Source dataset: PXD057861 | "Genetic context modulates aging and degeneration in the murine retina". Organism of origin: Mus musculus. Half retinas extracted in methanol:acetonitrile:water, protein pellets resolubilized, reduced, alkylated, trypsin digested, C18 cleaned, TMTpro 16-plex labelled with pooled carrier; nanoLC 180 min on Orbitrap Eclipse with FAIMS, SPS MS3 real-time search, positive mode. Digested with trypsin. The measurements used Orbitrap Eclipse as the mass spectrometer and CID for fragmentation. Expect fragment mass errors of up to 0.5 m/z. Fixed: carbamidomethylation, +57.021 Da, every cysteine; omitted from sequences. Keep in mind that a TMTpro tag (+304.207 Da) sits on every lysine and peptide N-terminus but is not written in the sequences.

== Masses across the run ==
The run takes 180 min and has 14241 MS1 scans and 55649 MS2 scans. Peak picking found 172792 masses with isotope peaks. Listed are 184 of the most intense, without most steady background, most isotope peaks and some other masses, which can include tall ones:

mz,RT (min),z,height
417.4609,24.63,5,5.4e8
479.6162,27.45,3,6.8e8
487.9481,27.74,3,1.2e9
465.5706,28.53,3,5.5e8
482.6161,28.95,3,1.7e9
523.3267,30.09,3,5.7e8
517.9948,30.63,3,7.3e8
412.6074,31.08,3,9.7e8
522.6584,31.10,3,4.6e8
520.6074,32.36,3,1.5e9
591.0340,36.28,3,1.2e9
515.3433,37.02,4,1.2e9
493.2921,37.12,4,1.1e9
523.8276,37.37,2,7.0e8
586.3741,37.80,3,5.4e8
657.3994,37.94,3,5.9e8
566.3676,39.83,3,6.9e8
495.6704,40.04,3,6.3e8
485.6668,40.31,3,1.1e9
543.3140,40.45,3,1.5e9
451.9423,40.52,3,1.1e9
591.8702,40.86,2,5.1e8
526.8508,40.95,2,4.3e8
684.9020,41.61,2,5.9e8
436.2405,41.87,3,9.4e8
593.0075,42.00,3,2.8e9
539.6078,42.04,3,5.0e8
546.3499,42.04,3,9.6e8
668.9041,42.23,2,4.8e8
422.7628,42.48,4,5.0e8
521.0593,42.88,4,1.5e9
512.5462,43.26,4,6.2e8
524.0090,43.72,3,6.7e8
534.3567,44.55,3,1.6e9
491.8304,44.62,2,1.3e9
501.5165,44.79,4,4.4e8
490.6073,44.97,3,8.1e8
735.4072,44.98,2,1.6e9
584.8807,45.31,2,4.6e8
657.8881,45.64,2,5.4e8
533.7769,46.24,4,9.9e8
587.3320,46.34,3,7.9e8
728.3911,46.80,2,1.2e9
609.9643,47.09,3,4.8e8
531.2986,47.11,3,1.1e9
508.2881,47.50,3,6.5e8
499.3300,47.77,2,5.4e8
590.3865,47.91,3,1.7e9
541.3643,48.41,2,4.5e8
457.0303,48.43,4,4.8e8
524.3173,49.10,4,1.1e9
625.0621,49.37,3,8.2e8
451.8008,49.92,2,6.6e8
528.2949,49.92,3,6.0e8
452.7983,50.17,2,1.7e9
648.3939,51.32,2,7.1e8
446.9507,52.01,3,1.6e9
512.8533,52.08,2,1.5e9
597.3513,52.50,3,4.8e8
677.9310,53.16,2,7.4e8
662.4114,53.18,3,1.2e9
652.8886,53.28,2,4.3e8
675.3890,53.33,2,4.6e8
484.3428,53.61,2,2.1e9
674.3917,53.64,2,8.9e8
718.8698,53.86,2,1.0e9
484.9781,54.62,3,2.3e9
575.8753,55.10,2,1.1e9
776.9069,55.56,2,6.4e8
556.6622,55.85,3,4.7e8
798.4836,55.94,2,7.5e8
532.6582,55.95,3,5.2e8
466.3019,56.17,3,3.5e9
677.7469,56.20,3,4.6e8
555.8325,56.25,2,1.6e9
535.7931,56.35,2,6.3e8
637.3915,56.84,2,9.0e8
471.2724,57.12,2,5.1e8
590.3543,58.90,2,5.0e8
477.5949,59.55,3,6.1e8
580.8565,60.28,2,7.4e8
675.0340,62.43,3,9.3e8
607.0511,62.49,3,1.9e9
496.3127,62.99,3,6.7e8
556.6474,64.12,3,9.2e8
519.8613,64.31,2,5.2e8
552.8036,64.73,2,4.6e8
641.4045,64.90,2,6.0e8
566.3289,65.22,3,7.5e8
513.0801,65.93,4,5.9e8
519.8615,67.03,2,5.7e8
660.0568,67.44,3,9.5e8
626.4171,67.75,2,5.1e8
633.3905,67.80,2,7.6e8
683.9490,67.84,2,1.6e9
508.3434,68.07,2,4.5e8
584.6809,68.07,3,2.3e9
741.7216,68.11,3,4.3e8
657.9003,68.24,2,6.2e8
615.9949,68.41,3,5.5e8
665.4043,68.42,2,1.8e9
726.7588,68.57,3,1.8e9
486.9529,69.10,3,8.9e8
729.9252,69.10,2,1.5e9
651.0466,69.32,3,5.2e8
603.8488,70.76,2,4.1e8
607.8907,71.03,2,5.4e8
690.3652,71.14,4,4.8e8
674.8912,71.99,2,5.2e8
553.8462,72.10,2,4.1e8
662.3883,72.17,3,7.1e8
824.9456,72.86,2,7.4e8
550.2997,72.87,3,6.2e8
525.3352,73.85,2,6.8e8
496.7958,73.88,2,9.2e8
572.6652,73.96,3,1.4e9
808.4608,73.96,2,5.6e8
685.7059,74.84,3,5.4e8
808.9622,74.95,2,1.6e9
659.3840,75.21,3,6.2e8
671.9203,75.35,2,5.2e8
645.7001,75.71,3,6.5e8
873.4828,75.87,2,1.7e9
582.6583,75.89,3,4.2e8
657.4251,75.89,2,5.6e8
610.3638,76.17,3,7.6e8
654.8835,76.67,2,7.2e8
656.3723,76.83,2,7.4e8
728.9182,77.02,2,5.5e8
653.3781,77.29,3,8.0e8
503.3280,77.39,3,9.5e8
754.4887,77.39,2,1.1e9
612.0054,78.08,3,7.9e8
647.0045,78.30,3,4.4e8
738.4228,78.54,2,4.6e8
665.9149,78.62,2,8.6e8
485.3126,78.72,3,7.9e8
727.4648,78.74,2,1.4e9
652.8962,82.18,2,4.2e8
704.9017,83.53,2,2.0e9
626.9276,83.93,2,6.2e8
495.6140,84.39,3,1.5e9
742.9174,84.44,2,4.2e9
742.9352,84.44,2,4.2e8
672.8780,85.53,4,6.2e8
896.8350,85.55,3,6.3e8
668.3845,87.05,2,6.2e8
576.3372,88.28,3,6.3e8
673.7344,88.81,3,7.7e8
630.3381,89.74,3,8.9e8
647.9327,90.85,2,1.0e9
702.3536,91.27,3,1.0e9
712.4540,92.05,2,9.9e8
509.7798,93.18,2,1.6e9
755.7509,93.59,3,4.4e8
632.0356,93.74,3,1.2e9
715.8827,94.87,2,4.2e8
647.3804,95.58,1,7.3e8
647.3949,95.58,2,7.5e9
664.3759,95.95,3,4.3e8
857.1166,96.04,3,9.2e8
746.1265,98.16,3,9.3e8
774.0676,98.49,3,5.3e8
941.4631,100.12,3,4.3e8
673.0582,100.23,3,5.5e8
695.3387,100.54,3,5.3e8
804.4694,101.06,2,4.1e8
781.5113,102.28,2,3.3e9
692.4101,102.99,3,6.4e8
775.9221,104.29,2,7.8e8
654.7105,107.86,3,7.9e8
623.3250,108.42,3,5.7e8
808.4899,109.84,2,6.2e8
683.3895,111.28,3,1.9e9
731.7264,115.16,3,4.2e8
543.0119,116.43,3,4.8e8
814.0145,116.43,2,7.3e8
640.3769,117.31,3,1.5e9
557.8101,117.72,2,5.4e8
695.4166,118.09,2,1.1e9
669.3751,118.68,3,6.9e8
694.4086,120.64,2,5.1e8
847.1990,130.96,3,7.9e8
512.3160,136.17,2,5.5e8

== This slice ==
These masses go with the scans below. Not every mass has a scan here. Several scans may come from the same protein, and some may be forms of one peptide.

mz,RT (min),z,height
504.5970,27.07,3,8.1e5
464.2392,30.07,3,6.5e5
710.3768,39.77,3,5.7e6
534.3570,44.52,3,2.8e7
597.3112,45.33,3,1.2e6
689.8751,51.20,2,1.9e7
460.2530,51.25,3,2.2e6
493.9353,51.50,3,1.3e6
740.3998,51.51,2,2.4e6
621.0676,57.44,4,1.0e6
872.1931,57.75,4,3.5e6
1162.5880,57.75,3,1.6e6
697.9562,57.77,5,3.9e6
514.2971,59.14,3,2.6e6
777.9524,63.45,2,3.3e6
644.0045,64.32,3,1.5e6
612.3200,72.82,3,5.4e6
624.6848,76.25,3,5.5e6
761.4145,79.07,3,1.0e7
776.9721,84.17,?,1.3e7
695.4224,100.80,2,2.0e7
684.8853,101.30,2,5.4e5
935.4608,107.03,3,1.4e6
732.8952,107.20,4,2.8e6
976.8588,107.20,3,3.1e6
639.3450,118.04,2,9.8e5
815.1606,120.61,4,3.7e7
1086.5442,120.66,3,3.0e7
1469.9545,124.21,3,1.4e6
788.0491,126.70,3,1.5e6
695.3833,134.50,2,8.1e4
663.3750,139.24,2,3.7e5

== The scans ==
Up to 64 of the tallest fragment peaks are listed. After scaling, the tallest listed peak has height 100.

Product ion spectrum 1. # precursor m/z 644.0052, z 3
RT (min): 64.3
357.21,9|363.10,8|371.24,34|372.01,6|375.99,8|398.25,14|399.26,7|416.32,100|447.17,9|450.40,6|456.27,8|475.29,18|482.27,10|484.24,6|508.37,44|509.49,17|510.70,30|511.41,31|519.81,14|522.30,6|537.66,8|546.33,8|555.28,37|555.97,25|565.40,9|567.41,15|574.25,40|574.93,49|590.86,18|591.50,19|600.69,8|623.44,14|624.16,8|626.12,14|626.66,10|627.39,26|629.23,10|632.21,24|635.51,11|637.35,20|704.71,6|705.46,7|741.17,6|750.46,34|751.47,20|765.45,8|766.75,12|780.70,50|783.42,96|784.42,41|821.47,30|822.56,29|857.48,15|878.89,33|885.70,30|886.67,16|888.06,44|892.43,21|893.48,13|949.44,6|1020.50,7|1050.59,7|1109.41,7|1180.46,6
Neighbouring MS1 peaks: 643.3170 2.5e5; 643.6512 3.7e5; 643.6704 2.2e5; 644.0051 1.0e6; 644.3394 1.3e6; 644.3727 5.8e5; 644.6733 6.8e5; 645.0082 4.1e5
Ranked matches:
  FDSEPSAAALEHPVR, probability 0.99
Source protein: Protein SON (Son, Q9QX47)
Labelled peaks: 371.24 is y3, 508.37 is y4, 637.35 is y5, 750.46 is y6, 821.47 is y7, 892.43 is y8, 447.17 is y8^2, 482.27 is y9^2, 1050.59 is y10, 574.25 is y11^2, 567.41 is b2, 783.42 is b4, 484.24 is b6^2, 519.81 is b7^2, 1109.41 is b8, 555.28 is b8^2, 1180.46 is b9, 590.86 is b9^2, 780.70 is b12^2, 878.89 is b14^2, 565.40 is y11-18^2, 765.45 is b4-18, 949.44 is b6-18, 1020.50 is b7-18, 546.33 is b8-18^2, 509.49 is y4 13C, 751.47 is y6 13C, 784.42 is b4 13C, 893.48 is y8 13C

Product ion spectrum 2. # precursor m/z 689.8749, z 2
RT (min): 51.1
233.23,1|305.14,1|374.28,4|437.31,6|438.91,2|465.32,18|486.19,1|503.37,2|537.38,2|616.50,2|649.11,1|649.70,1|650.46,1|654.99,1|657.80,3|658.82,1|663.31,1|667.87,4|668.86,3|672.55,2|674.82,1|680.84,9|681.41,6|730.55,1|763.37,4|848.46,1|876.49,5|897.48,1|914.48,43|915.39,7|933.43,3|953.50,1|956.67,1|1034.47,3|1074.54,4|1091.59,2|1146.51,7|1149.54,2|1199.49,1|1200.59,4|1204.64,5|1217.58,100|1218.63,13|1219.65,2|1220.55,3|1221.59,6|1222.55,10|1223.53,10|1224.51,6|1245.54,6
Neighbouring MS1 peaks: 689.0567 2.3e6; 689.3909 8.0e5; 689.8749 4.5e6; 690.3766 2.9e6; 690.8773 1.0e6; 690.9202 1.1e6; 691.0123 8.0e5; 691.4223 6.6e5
Ranked matches:
  CPSNLGTGLR, probability 0.99
Source protein: Creatine kinase B-type (Ckb, Q04447) (or a close relative)
Labelled peaks: 914.48 is y9, 465.32 is b1, 763.37 is b4, 876.49 is b5, 933.43 is b6, 1034.47 is b7, 1091.59 is b8, 1204.64 is b9, 1074.54 is b8-17, 437.31 is a1, 680.84 is precursor-18^2

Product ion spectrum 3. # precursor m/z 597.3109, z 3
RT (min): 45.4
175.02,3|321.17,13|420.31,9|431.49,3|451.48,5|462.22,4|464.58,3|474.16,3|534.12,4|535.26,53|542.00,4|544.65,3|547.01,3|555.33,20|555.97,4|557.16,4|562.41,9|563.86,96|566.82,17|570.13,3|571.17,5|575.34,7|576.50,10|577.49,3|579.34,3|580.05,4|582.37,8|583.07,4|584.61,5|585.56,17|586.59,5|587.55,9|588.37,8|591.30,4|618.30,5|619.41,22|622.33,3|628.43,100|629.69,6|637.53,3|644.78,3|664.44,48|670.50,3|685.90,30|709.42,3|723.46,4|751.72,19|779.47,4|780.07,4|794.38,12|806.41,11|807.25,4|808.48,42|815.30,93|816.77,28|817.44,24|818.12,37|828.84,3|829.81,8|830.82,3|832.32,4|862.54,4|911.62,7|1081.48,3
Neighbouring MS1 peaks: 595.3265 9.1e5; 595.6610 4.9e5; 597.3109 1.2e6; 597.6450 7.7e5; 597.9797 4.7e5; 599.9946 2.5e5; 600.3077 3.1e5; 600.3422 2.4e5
Ranked matches:
  DDEPTCGRPLGIR, probability 0.99
Source protein: Adipocyte plasma membrane-associated protein (Apmap, Q9D7N9)
Labelled peaks: 175.02 is y1, 555.33 is y5, 563.86 is y10^2, 628.43 is y11^2, 685.90 is y12^2, 420.31 is b1, 535.26 is b2, 664.44 is b3, 862.54 is b5, 618.30 is b8^2, 723.46 is b10^2, 751.72 is b11^2, 808.48 is b12^2, 619.41 is y11-18^2

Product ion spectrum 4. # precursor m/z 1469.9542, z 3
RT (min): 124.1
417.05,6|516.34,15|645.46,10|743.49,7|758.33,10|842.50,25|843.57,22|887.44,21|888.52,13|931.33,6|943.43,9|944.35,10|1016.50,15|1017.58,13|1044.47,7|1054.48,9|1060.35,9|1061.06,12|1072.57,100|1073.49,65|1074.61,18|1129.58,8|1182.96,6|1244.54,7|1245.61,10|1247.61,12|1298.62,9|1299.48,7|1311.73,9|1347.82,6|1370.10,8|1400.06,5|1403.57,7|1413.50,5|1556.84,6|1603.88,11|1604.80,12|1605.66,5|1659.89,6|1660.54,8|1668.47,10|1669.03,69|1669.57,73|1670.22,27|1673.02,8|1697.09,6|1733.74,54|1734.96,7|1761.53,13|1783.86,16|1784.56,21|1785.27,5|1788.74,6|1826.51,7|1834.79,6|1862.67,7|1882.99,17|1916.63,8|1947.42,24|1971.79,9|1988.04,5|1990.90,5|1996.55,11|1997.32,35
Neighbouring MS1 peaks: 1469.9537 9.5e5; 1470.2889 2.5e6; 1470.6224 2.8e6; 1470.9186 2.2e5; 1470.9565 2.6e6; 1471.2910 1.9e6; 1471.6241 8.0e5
Ranked matches:
  YQFVTEPEDEEDEEDEEEEEDDEDLEELEVLER, probability 0.99
Source protein: Reticulon-4 (Rtn4, Q99P72)
Labelled peaks: 516.34 is y4, 645.46 is y5, 758.33 is y6, 887.44 is y7, 1016.50 is y8, 1129.58 is y9, 1244.54 is y10, 1603.88 is y13, 931.33 is y15^2, 1990.90 is y16, 1060.35 is y17^2, 1182.96 is y19^2, 1311.73 is y21^2, 1669.03 is y27^2, 1783.86 is y29^2, 743.49 is b3, 842.50 is b4, 943.43 is b5, 1072.57 is b6, 1298.62 is b8, 1761.53 is b26^2, 1996.55 is b30^2, 1659.89 is y27-18^2, 1054.48 is b6-18, 888.52 is y7 13C, 1073.49 is b6 13C, 1299.48 is b8 13C, 1604.80 is y13 13C

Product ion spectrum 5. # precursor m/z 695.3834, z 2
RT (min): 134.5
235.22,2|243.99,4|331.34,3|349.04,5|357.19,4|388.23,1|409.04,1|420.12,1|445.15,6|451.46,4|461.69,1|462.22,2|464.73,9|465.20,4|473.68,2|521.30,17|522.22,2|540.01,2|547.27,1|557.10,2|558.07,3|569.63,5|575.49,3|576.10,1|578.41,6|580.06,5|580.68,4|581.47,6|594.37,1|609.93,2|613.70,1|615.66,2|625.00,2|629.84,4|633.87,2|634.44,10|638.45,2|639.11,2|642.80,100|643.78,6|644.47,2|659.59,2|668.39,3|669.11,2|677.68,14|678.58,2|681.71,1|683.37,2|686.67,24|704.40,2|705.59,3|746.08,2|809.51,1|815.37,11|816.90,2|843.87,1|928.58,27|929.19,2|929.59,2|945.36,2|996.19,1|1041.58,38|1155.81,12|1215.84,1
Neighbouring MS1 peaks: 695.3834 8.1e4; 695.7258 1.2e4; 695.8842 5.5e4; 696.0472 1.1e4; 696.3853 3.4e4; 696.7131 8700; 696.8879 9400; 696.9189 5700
Ranked matches:
  LYSFLLNES, probability 0.99
Source protein: Serine/threonine-protein phosphatase 6 regulatory subunit 3 (Ppp6r3, Q922D4)
Labelled peaks: 349.04 is y3, 462.22 is y4, 575.49 is y5, 581.47 is b2, 668.39 is b3, 815.37 is b4, 928.58 is b5, 1041.58 is b6, 1155.81 is b7, 445.15 is y4-17, 686.67 is precursor-18^2

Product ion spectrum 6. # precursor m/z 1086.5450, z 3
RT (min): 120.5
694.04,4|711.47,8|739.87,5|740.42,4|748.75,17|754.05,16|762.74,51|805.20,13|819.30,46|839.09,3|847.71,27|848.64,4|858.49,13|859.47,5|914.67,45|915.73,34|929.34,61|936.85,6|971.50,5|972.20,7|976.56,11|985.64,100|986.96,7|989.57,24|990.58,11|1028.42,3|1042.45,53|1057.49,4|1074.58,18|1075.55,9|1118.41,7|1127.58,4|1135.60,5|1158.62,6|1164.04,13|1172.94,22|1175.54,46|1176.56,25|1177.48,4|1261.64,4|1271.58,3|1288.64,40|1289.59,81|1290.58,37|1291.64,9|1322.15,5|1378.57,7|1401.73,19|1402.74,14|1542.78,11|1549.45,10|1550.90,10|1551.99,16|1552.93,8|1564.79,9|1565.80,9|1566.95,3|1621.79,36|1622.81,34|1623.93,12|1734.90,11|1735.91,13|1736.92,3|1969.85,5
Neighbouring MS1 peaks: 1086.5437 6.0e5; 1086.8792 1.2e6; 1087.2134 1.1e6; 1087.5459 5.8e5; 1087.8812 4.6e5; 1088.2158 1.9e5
Ranked matches:
  NYEFMWNPHLGYILTCPSNLGTGLR, probability 0.99
Source protein: Creatine kinase B-type (Ckb, Q04447)
Labelled peaks: 914.67 is y9, 1074.58 is y10, 1288.64 is y12, 1401.73 is y13, 1564.79 is y14, 1621.79 is y15, 1734.90 is y16, 711.47 is b3, 858.49 is b4, 989.57 is b5, 1289.59 is b7, 762.74 is b9^2, 819.30 is b10^2, 847.71 is b11^2, 929.34 is b12^2, 1969.85 is b13, 985.64 is b13^2, 1172.94 is b16^2, 1057.49 is y10-17, 971.50 is b5-18, 1261.64 is a7, 1042.45 is y19^2 or b14^2, 1164.04 is b16-17^2 or b16-18^2, 1175.54 is y11 or b6, 859.47 is b4 13C, 915.73 is y9 13C, 990.58 is b5 13C, 1075.55 is y10 13C, 1290.58 is b7 13C, 1402.74 is y13 13C, 1565.80 is y14 13C, 1622.81 is y15 13C, 1735.91 is y16 13C

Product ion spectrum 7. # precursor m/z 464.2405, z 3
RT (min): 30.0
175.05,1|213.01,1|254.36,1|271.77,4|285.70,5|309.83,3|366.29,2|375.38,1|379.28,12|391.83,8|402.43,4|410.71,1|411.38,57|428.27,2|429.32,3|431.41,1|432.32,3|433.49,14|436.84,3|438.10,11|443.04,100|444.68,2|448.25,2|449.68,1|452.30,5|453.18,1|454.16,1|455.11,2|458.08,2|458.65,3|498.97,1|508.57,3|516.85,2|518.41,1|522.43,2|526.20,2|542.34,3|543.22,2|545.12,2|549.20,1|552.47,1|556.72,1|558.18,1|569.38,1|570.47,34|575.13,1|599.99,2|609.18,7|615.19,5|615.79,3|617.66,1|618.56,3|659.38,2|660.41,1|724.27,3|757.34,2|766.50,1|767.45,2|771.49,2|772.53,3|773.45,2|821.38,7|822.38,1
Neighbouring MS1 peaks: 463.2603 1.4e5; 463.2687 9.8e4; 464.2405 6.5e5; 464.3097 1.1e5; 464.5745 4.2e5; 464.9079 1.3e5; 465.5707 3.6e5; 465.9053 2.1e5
Ranked matches:
  QHPDM(+15.99)SVTR, probability 0.99
Source protein: Band 4.1-like protein 2 (Epb41l2, O70318)
Labelled peaks: 724.27 is y6, 821.38 is y7, 411.38 is y7^2, 433.49 is b1, 570.47 is b2, 285.70 is b2^2, 391.83 is b4^2, 542.34 is a2, 822.38 is y7 13C

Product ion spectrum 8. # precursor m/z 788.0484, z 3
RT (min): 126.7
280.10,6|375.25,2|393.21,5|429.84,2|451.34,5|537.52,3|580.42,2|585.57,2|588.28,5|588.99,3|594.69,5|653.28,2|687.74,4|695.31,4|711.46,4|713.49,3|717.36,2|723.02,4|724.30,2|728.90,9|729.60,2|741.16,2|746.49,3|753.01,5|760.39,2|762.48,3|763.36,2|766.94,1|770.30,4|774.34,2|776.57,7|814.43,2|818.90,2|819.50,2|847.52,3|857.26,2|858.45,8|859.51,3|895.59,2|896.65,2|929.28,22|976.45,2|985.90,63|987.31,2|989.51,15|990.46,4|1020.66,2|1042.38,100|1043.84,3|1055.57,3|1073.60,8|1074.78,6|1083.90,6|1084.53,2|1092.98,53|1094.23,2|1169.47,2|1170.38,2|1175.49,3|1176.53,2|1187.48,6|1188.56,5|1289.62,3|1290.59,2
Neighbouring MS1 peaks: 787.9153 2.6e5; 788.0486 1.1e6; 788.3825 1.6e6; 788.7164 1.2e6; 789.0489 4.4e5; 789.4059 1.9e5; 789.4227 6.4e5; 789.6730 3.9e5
Relative to scan 6, this peptide measures about 895.49 Da lighter. Shared peaks include scan 6's b4, b5, b7, b9^2, b10^2, b11^2, b12^2 and b13^2. Shifted by that mass: that scan's y12 to 393.21 (y3 here).
Ranked matches:
  NYEFMWNPHLGYILTC, probability 0.99
Source protein: Creatine kinase B-type (Ckb, Q04447)
Labelled peaks: 280.10 is y2, 393.21 is y3, 1073.60 is y9, 537.52 is y9^2, 1187.48 is y10, 753.01 is y12^2, 711.46 is b3, 858.45 is b4, 989.51 is b5, 1175.49 is b6, 1289.62 is b7, 762.48 is b9^2, 818.90 is b10^2, 847.52 is b11^2, 929.28 is b12^2, 985.90 is b13^2, 1042.38 is b14^2, 1092.98 is b15^2, 375.25 is y3-18, 1055.57 is y9-18, 859.51 is b4 13C, 990.46 is b5 13C, 1074.78 is y9 13C, 1176.53 is b6 13C, 1188.56 is y10 13C, 1290.59 is b7 13C

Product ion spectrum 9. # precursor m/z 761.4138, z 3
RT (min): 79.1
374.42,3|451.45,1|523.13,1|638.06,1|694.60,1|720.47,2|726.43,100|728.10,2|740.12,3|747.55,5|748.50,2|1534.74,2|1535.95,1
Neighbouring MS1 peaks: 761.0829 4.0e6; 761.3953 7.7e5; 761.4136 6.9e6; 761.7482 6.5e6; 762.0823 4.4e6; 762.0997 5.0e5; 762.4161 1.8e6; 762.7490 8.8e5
Ranked matches:
  LEQGQAIDDLM(+15.99)PAQK at M+1, probability 0.30
  LEQGQ(+0.98)AIDDLM(+15.99)PAQK, probability 0.10
  LEQ(+0.98)GQAIDDLM(+15.99)PAQK, probability 0.10
  LEQGQAIDDLM(+15.99)PAQ(+0.98)K, probability 0.05
Source protein: Creatine kinase B-type (Ckb, Q04447), if the peptide is right
Labelled peaks for the leading candidate: 451.45 is y1, 747.55 is y4, 374.42 is y4^2, 1534.74 is b11, 748.50 is y4 13C

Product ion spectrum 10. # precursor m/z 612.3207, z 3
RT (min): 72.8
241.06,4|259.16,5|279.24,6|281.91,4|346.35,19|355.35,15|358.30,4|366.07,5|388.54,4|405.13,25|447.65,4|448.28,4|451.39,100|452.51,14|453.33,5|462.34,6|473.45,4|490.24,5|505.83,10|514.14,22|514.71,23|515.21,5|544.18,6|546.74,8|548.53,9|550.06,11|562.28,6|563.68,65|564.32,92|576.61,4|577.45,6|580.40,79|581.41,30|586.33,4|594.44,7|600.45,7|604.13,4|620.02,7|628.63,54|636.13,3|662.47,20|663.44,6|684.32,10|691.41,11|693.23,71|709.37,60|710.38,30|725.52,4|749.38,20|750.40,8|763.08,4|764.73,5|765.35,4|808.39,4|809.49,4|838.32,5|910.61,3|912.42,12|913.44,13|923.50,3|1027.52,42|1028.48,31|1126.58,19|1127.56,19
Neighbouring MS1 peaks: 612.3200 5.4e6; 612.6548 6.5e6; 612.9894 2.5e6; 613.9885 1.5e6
Ranked matches:
  NGWSYDVEEK, probability 0.99
Source protein: NADH dehydrogenase [ubiquinone] iron-sulfur protein 4, mitochondrial (Ndufs4, Q9CXZ1)
Labelled peaks: 451.39 is y1, 580.40 is y2, 709.37 is y3, 355.35 is y3^2, 923.50 is y5, 462.34 is y5^2, 662.47 is b3, 749.38 is b4, 912.42 is b5, 1027.52 is b6, 514.71 is b6^2, 1126.58 is b7, 563.68 is b7^2, 628.63 is b8^2, 693.23 is b9^2, 691.41 is y3-18, 452.51 is y1 13C, 581.41 is y2 13C, 663.44 is b3 13C, 710.38 is y3 13C, 750.40 is b4 13C, 1028.48 is b6 13C

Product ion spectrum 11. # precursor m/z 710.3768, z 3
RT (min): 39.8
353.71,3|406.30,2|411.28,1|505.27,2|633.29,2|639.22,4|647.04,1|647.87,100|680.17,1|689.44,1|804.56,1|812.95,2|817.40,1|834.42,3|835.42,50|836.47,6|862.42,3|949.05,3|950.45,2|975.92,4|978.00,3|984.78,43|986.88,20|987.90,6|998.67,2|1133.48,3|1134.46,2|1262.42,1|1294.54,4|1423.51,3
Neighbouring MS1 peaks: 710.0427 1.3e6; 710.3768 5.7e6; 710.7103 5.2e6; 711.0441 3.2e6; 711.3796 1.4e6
Ranked matches:
  TVQSDPSCEDVKR, probability 0.99
Source protein: Isoform 2 of ADP-ribosylation factor-like protein 6 (Arl6, O88848-2)
Labelled peaks: 353.71 is y3^2, 950.45 is y5, 1294.54 is y8, 647.87 is y8^2, 862.42 is y12^2, 505.27 is b2, 633.29 is b3, 835.42 is b5, 1423.51 is b10, 978.00 is b12^2, 836.47 is b5 13C

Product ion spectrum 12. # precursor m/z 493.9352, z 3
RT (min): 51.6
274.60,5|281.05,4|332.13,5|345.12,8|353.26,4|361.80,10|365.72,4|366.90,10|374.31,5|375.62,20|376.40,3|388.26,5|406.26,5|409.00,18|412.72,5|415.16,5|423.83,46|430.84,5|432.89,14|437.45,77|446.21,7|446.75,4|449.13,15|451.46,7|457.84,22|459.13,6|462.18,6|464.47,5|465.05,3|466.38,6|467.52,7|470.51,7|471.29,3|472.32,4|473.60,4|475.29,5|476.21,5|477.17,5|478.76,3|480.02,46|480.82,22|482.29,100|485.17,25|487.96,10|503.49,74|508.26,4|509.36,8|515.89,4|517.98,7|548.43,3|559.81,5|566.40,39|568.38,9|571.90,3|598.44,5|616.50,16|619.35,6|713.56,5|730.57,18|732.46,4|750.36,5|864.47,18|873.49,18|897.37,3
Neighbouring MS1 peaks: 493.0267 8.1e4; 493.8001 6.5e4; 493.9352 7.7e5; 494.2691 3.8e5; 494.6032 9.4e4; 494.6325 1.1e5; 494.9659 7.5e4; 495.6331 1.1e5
Ranked matches:
  TCPSNLGTGLR, probability 0.99
Source protein: Creatine kinase B-type (Ckb, Q04447) (or a close relative)
Labelled peaks: 503.49 is y5, 616.50 is y6, 730.57 is y7, 457.84 is y9^2, 406.26 is b1, 566.40 is b2, 864.47 is b5, 432.89 is b5^2, 568.38 is b8^2, 548.43 is b2-18, 732.46 is b4-18, 423.83 is b5-18^2

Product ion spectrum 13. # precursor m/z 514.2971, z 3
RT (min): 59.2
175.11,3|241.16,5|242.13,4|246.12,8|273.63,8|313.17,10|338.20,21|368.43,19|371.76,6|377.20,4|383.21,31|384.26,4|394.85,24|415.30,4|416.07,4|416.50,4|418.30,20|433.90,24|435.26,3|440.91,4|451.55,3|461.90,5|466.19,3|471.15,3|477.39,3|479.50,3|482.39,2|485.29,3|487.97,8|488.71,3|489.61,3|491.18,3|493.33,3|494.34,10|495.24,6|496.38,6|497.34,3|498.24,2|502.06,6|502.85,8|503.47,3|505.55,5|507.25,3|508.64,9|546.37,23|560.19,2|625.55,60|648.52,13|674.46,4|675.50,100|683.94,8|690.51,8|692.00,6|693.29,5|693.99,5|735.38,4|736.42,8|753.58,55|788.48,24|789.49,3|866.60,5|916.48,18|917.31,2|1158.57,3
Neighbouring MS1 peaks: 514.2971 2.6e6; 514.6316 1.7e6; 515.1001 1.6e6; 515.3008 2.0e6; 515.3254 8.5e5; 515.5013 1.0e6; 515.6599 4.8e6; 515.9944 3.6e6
Ranked matches:
  LQELQLEHAR, probability 0.99
Source protein: Electrogenic aspartate/glutamate antiporter SLC25A12, mitochondrial (Slc25a12, Q8BH59)
Labelled peaks: 175.11 is y1, 246.12 is y2, 383.21 is y3, 313.17 is y5^2, 753.58 is y6, 377.20 is y6^2, 866.60 is y7, 433.90 is y7^2, 418.30 is b1, 546.37 is b2, 675.50 is b3, 338.20 is b3^2, 788.48 is b4, 394.85 is b4^2, 916.48 is b5, 1158.57 is b7, 648.52 is b8^2, 683.94 is b9^2, 494.34 is y4-18, 735.38 is y6-18, 736.42 is y6-17, 368.43 is y6-18^2, 508.64 is precursor-18^3, 384.26 is y3 13C, 789.49 is b4 13C, 917.31 is b5 13C

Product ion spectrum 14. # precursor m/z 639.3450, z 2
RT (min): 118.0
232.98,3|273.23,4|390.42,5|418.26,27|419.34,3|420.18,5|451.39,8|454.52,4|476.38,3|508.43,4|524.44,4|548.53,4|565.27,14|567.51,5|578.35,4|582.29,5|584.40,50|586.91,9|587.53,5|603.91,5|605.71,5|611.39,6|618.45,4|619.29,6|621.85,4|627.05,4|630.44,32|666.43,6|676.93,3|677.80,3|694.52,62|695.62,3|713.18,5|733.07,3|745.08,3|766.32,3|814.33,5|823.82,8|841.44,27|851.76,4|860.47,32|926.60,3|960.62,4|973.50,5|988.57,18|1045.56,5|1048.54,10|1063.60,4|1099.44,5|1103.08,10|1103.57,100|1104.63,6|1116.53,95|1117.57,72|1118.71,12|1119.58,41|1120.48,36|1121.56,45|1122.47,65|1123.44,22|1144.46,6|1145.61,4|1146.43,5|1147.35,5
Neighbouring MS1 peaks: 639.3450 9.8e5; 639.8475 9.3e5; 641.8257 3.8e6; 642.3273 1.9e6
Ranked matches:
  LFEFFDR, probability 0.99
Source protein: Cyclic nucleotide-gated channel alpha-3 (Cnga3, Q9JJZ8)
Labelled peaks: 584.40 is y4, 713.18 is y5, 860.47 is y6, 418.26 is b1, 565.27 is b2, 694.52 is b3, 841.44 is b4, 988.57 is b5, 1103.57 is b6, 420.18 is y3-17, 390.42 is a1, 666.43 is a3, 630.44 is precursor-18^2, 695.62 is b3 13C, 1104.63 is b6 13C

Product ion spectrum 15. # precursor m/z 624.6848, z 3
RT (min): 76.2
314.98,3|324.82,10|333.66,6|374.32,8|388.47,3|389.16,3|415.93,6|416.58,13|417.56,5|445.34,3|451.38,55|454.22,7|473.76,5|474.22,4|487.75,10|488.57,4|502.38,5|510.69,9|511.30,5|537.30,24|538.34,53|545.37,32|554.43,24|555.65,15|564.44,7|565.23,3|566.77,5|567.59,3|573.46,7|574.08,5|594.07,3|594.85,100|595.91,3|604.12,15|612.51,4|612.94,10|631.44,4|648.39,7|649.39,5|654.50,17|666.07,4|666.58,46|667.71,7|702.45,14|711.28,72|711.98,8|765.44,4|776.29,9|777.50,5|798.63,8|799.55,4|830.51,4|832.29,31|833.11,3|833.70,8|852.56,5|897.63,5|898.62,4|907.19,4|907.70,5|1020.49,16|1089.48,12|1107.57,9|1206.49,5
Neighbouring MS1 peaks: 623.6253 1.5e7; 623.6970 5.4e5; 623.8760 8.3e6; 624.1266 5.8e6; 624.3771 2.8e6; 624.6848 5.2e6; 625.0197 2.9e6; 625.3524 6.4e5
Ranked matches:
  VDEQMLSVQSK, probability 0.99
Source protein: Tubulin beta-4A chain (Tubb4a, Q9D6F9)
Labelled peaks: 451.38 is y1, 538.34 is y2, 666.58 is y3, 765.44 is y4, 852.56 is y5, 612.94 is y8^2, 776.29 is b4, 454.22 is b5^2, 1020.49 is b6, 510.69 is b6^2, 1107.57 is b7, 554.43 is b7^2, 1206.49 is b8, 711.28 is b10^2, 1089.48 is b7-18, 545.37 is b7-18^2, 594.85 is b8-18^2, 702.45 is b10-18^2, 324.82 is b3^2 or y3-18^2, 604.12 is b8^2 or y8-18^2, 667.71 is y3 13C

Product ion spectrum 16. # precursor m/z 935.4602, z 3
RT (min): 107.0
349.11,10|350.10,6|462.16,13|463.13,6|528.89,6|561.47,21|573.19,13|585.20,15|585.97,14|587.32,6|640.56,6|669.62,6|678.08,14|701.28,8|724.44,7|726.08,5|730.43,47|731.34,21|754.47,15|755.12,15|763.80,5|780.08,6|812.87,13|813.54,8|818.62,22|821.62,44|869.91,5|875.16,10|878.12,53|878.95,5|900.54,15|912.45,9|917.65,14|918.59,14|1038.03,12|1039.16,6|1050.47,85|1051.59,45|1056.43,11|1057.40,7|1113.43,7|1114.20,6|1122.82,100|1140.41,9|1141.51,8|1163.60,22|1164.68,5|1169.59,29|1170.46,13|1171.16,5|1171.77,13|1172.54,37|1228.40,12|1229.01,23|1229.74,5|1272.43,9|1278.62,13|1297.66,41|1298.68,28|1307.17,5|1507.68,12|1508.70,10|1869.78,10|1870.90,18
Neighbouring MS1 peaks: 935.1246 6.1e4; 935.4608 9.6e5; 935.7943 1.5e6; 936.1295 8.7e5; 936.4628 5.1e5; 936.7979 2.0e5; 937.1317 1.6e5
Ranked matches:
  T(-18.01)DLNPDNLQGGDDLDPNYVLSSR, probability 0.60
  TD(-18.01)LNPDNLQGGDDLDPNYVLSSR, probability 0.25
The doubt is over which residue is modified.
Source protein: Creatine kinase B-type (Ckb, Q04447)
Labelled peaks for the leading candidate: 349.11 is y3, 462.16 is y4, 561.47 is y5, 724.44 is y6, 1050.47 is y9, 1163.60 is y10, 1278.62 is y11, 726.08 is y13^2, 1507.68 is y14, 754.47 is y14^2, 818.62 is y15^2, 875.16 is y16^2, 1038.03 is y19^2, 730.43 is b4, 1056.43 is b7, 528.89 is b7^2, 1169.59 is b8, 1297.66 is b9, 678.08 is b10^2, 763.80 is b12^2, 821.62 is b13^2, 878.12 is b14^2, 1869.78 is b15, 1122.82 is b18^2, 1172.54 is b19^2, 1229.01 is b20^2, 1272.43 is b21^2, 1113.43 is b18-18^2, 812.87 is b13-18^2 or b13-17^2, 731.34 is b4 13C, 1051.59 is y9 13C, 1057.40 is b7 13C, 1164.68 is y10 13C, 1170.46 is b8 13C, 1298.68 is b9 13C, 1508.70 is y14 13C

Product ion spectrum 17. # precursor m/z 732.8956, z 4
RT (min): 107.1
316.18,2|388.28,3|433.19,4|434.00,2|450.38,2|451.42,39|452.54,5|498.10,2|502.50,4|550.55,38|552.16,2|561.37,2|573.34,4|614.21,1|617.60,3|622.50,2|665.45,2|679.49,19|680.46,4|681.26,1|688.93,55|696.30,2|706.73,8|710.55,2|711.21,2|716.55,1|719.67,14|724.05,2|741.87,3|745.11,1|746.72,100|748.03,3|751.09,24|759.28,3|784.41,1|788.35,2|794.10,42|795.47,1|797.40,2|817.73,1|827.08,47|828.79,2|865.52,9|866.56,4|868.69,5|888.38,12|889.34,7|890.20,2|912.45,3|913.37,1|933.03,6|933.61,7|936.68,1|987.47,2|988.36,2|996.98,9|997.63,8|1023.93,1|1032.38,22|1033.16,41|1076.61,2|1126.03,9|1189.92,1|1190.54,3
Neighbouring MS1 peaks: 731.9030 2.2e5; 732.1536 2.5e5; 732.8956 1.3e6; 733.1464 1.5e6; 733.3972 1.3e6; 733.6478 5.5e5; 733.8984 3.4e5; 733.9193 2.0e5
Ranked matches:
  EEYADFKPFEQAWEVK, probability 0.99
Source protein: Reticulon-4 (Rtn4, Q99P72)
Labelled peaks: 451.42 is y1, 550.55 is y2, 679.49 is y3, 865.52 is y4, 719.67 is y9^2, 797.40 is b4, 912.45 is b5, 746.72 is b7^2, 868.69 is b9^2, 933.03 is b10^2, 996.98 is b11^2, 1032.38 is b12^2, 1126.03 is b13^2, 452.54 is y1 13C, 680.46 is y3 13C, 866.56 is y4 13C, 913.37 is b5 13C

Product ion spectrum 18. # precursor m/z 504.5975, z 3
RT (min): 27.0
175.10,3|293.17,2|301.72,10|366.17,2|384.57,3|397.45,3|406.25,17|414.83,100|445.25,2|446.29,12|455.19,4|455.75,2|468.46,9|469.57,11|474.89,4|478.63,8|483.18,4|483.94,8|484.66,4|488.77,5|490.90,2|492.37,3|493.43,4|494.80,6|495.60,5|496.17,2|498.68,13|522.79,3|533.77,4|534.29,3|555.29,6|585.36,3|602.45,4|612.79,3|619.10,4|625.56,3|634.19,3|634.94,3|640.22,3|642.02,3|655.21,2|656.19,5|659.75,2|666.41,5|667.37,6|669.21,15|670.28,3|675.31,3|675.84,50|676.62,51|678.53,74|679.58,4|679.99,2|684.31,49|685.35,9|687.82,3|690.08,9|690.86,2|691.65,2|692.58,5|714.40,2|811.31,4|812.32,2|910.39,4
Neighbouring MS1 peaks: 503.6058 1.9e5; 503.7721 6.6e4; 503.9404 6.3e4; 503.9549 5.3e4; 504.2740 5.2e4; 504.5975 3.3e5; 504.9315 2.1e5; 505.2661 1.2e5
Ranked matches:
  YSEPERPSSR, probability 0.99
Source protein: Protein transport protein Sec16A (Sec16a, E9QAT4)
Labelled peaks: 446.29 is y4, 602.45 is y5, 301.72 is y5^2, 414.83 is y7^2, 522.79 is y9^2, 468.46 is b1, 555.29 is b2, 684.31 is b3, 910.39 is b5, 533.77 is b6^2, 669.21 is b9^2, 666.41 is b3-18, 498.68 is precursor-18^3, 685.35 is b3 13C

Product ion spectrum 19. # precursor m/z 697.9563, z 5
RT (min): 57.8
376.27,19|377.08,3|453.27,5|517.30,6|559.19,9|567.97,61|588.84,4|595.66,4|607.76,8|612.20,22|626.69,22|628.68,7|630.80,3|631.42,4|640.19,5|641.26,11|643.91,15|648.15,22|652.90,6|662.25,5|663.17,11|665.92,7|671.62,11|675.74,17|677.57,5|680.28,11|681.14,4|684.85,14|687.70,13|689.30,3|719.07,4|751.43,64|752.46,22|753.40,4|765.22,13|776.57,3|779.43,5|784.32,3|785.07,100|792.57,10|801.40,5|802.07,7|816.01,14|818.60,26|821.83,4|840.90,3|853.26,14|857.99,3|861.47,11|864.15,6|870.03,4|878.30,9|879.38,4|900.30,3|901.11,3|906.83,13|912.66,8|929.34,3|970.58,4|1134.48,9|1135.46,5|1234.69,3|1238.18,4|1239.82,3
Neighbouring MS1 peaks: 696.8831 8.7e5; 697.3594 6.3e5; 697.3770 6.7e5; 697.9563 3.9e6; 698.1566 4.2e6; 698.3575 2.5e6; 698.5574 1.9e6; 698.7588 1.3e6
Ranked matches:
  EVENEQTPVSEPEEEKGSQPGPPVER, probability 0.90
Source protein: Band 4.1-like protein 2 (Epb41l2, O70318)
Labelled peaks: 751.43 is y7, 376.27 is y7^2, 970.58 is y15^2, 785.07 is y19^3, 818.60 is y20^3, 662.25 is b3, 776.57 is b4, 1134.48 is b7, 567.97 is b7^2, 861.47 is y8-18 or y21^3, 752.46 is y7 13C, 1135.46 is b7 13C

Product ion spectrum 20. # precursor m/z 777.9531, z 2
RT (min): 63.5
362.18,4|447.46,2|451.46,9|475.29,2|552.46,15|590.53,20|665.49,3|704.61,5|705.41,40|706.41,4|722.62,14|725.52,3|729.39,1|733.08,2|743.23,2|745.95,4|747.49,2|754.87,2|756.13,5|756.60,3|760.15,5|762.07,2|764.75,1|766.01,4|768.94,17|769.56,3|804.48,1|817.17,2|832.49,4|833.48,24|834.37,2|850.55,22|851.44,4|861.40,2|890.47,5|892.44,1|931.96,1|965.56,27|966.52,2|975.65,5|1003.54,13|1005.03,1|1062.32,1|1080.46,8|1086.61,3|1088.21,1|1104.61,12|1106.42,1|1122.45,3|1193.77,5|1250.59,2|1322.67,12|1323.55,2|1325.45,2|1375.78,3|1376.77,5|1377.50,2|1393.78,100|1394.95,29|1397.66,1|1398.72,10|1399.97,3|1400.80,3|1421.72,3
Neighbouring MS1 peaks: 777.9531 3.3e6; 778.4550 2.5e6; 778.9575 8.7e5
Ranked matches: no confident match

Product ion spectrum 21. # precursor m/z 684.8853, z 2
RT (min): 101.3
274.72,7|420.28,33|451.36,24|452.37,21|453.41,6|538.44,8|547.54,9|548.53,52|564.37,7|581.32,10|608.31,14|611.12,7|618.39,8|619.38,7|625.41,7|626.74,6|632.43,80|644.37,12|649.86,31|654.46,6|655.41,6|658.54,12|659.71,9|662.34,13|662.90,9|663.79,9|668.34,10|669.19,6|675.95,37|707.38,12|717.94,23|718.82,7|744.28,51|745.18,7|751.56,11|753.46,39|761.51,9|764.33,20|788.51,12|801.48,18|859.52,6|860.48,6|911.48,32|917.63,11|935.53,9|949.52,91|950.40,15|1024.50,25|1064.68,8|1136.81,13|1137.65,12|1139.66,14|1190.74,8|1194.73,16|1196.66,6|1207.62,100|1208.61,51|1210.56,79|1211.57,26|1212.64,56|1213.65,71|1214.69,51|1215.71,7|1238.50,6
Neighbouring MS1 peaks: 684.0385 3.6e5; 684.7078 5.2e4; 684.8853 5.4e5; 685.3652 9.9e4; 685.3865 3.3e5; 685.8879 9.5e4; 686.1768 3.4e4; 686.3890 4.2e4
Ranked matches:
  DGMVGFIIGR, probability 0.99
Source protein: Far upstream element-binding protein 1 (Fubp1, Q91WJ8)
Labelled peaks: 662.34 is y6, 761.51 is y7, 949.52 is y9, 420.28 is b1, 608.31 is b3, 707.38 is b4, 764.33 is b5, 911.48 is b6, 1024.50 is b7, 1137.65 is b8, 1194.73 is b9, 644.37 is y6-18, 675.95 is precursor-18^2, 950.40 is y9 13C

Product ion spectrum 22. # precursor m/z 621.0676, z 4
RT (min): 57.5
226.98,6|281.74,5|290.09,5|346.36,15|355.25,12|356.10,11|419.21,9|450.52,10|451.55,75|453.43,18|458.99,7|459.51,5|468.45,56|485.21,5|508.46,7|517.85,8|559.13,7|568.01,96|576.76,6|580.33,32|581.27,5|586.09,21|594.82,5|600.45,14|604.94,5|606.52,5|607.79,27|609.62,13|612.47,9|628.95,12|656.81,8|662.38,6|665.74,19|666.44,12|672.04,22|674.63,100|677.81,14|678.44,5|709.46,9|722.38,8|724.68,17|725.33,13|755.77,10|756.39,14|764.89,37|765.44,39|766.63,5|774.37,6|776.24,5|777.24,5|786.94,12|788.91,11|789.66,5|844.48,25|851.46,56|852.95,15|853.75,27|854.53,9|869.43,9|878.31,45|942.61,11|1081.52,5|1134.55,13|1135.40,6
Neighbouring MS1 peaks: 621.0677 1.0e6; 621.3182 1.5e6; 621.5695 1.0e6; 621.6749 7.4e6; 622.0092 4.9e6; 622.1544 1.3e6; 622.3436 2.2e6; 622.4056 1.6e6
Compared with scan 19, the neutral mass is about 1004.50 Da lighter. Shared peaks include scan 19's b3, b4, b7 and b7^2. Moved by the same mass, divided by the ion's charge: that scan's y15^2 to 468.45 (y5^2 here).
Ranked matches:
  EVENEQTPVSEPEEEK, probability 0.99
Source protein: Band 4.1-like protein 2 (Epb41l2, O70318)
Labelled peaks: 451.55 is y1, 580.33 is y2, 355.25 is y3^2, 468.45 is y5^2, 674.63 is y9^2, 724.68 is y10^2, 788.91 is y11^2, 853.75 is y12^2, 662.38 is b3, 776.24 is b4, 453.43 is b5^2, 1134.55 is b7, 568.01 is b7^2, 844.48 is y12-18^2, 656.81 is b9-18^2, 764.89 is b11-18^2, 878.31 is b13-18^2, 942.61 is b14-18^2, 709.46 is y3 or b10^2, 581.27 is y2 13C, 1135.40 is b7 13C

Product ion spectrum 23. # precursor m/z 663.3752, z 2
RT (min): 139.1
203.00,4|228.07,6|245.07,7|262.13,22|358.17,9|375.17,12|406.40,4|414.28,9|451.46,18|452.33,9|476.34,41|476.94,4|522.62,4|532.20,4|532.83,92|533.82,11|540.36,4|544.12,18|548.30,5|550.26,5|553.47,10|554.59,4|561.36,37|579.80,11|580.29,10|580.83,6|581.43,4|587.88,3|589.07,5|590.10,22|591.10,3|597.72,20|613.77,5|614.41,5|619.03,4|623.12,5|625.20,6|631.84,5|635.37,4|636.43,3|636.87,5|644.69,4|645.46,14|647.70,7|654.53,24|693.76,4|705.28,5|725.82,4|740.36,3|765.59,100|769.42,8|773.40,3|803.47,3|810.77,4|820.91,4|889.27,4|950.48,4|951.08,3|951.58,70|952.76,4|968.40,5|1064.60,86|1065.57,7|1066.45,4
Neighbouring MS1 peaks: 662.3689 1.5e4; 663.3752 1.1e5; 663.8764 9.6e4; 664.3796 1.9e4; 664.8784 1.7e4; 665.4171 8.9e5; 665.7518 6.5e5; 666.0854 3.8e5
Ranked matches:
  TFLVWINE, probability 0.99
Source protein: Creatine kinase B-type (Ckb, Q04447)
Labelled peaks: 262.13 is y2, 375.17 is y3, 561.36 is y4, 773.40 is y6, 406.40 is b1, 553.47 is b2, 765.59 is b4, 951.58 is b5, 1064.60 is b6, 245.07 is y2-17, 358.17 is y3-17, 544.12 is y4-17, 654.53 is precursor-18^2, 554.59 is b2 13C, 952.76 is b5 13C, 1065.57 is b6 13C

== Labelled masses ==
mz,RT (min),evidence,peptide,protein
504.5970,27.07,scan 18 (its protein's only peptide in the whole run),YSEPERPSSR,Sec16a (rests on one peptide)
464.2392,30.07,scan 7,QHPDM(+15.99)SVTR,Epb41l2
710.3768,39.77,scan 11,TVQSDPSCEDVKR,Arl6
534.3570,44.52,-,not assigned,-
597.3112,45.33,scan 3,DDEPTCGRPLGIR,Apmap
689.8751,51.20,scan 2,CPSNLGTGLR,Ckb (or a close relative)
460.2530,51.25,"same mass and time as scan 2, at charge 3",CPSNLGTGLR,Ckb (or a close relative)
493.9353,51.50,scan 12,TCPSNLGTGLR,Ckb (or a close relative)
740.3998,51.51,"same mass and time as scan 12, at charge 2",TCPSNLGTGLR,Ckb (or a close relative)
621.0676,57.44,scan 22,EVENEQTPVSEPEEEK,Epb41l2
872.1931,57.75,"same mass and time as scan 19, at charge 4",EVENEQTPVSEPEEEKGSQPGPPVER,Epb41l2
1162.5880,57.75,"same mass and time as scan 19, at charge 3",EVENEQTPVSEPEEEKGSQPGPPVER,Epb41l2
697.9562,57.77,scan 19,EVENEQTPVSEPEEEKGSQPGPPVER,Epb41l2
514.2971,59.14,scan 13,LQELQLEHAR,Slc25a12
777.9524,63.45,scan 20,not assigned,-
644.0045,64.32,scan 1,FDSEPSAAALEHPVR,Son
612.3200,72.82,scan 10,NGWSYDVEEK,Ndufs4
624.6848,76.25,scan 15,VDEQMLSVQSK,Tubb4a
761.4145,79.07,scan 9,LEQGQAIDDLM(+15.99)PAQK at M+1 (only a guess),"Ckb, if the peptide is right"
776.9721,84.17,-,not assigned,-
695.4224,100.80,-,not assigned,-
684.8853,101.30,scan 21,DGMVGFIIGR,Fubp1
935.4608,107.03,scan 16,T(-18.01)DLNPDNLQGGDDLDPNYVLSSR (site uncertain),Ckb
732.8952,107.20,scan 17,EEYADFKPFEQAWEVK,Rtn4
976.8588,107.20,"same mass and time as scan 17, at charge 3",EEYADFKPFEQAWEVK,Rtn4
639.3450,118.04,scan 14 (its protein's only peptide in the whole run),LFEFFDR,Cnga3 (rests on one peptide)
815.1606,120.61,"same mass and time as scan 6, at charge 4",NYEFMWNPHLGYILTCPSNLGTGLR,Ckb
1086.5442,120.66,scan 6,NYEFMWNPHLGYILTCPSNLGTGLR,Ckb
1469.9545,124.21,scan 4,YQFVTEPEDEEDEEDEEEEEDDEDLEELEVLER,Rtn4
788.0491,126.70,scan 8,NYEFMWNPHLGYILTC,Ckb
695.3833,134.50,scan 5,LYSFLLNES,Ppp6r3
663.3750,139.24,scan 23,TFLVWINE,Ckb

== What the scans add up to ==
- Scans 2, 6, 8, 12, 16 and 23: 6 peptides of Creatine kinase B-type (Ckb, Q04447). These scans cover residues 108-130, 224-231 and 268-292 of its 381 residues. 2 of the peptides could also come from a close relative. Scan 9 may belong here too.
- Scans 4 and 17: 2 peptides of Reticulon-4 (Rtn4, Q99P72). These scans cover residues 26-58 and 365-380 of its 1162 residues.
- Scans 7, 19 and 22: 3 peptides of Band 4.1-like protein 2 (Epb41l2, O70318). These scans cover residues 29-54 and 965-973 of its 988 residues.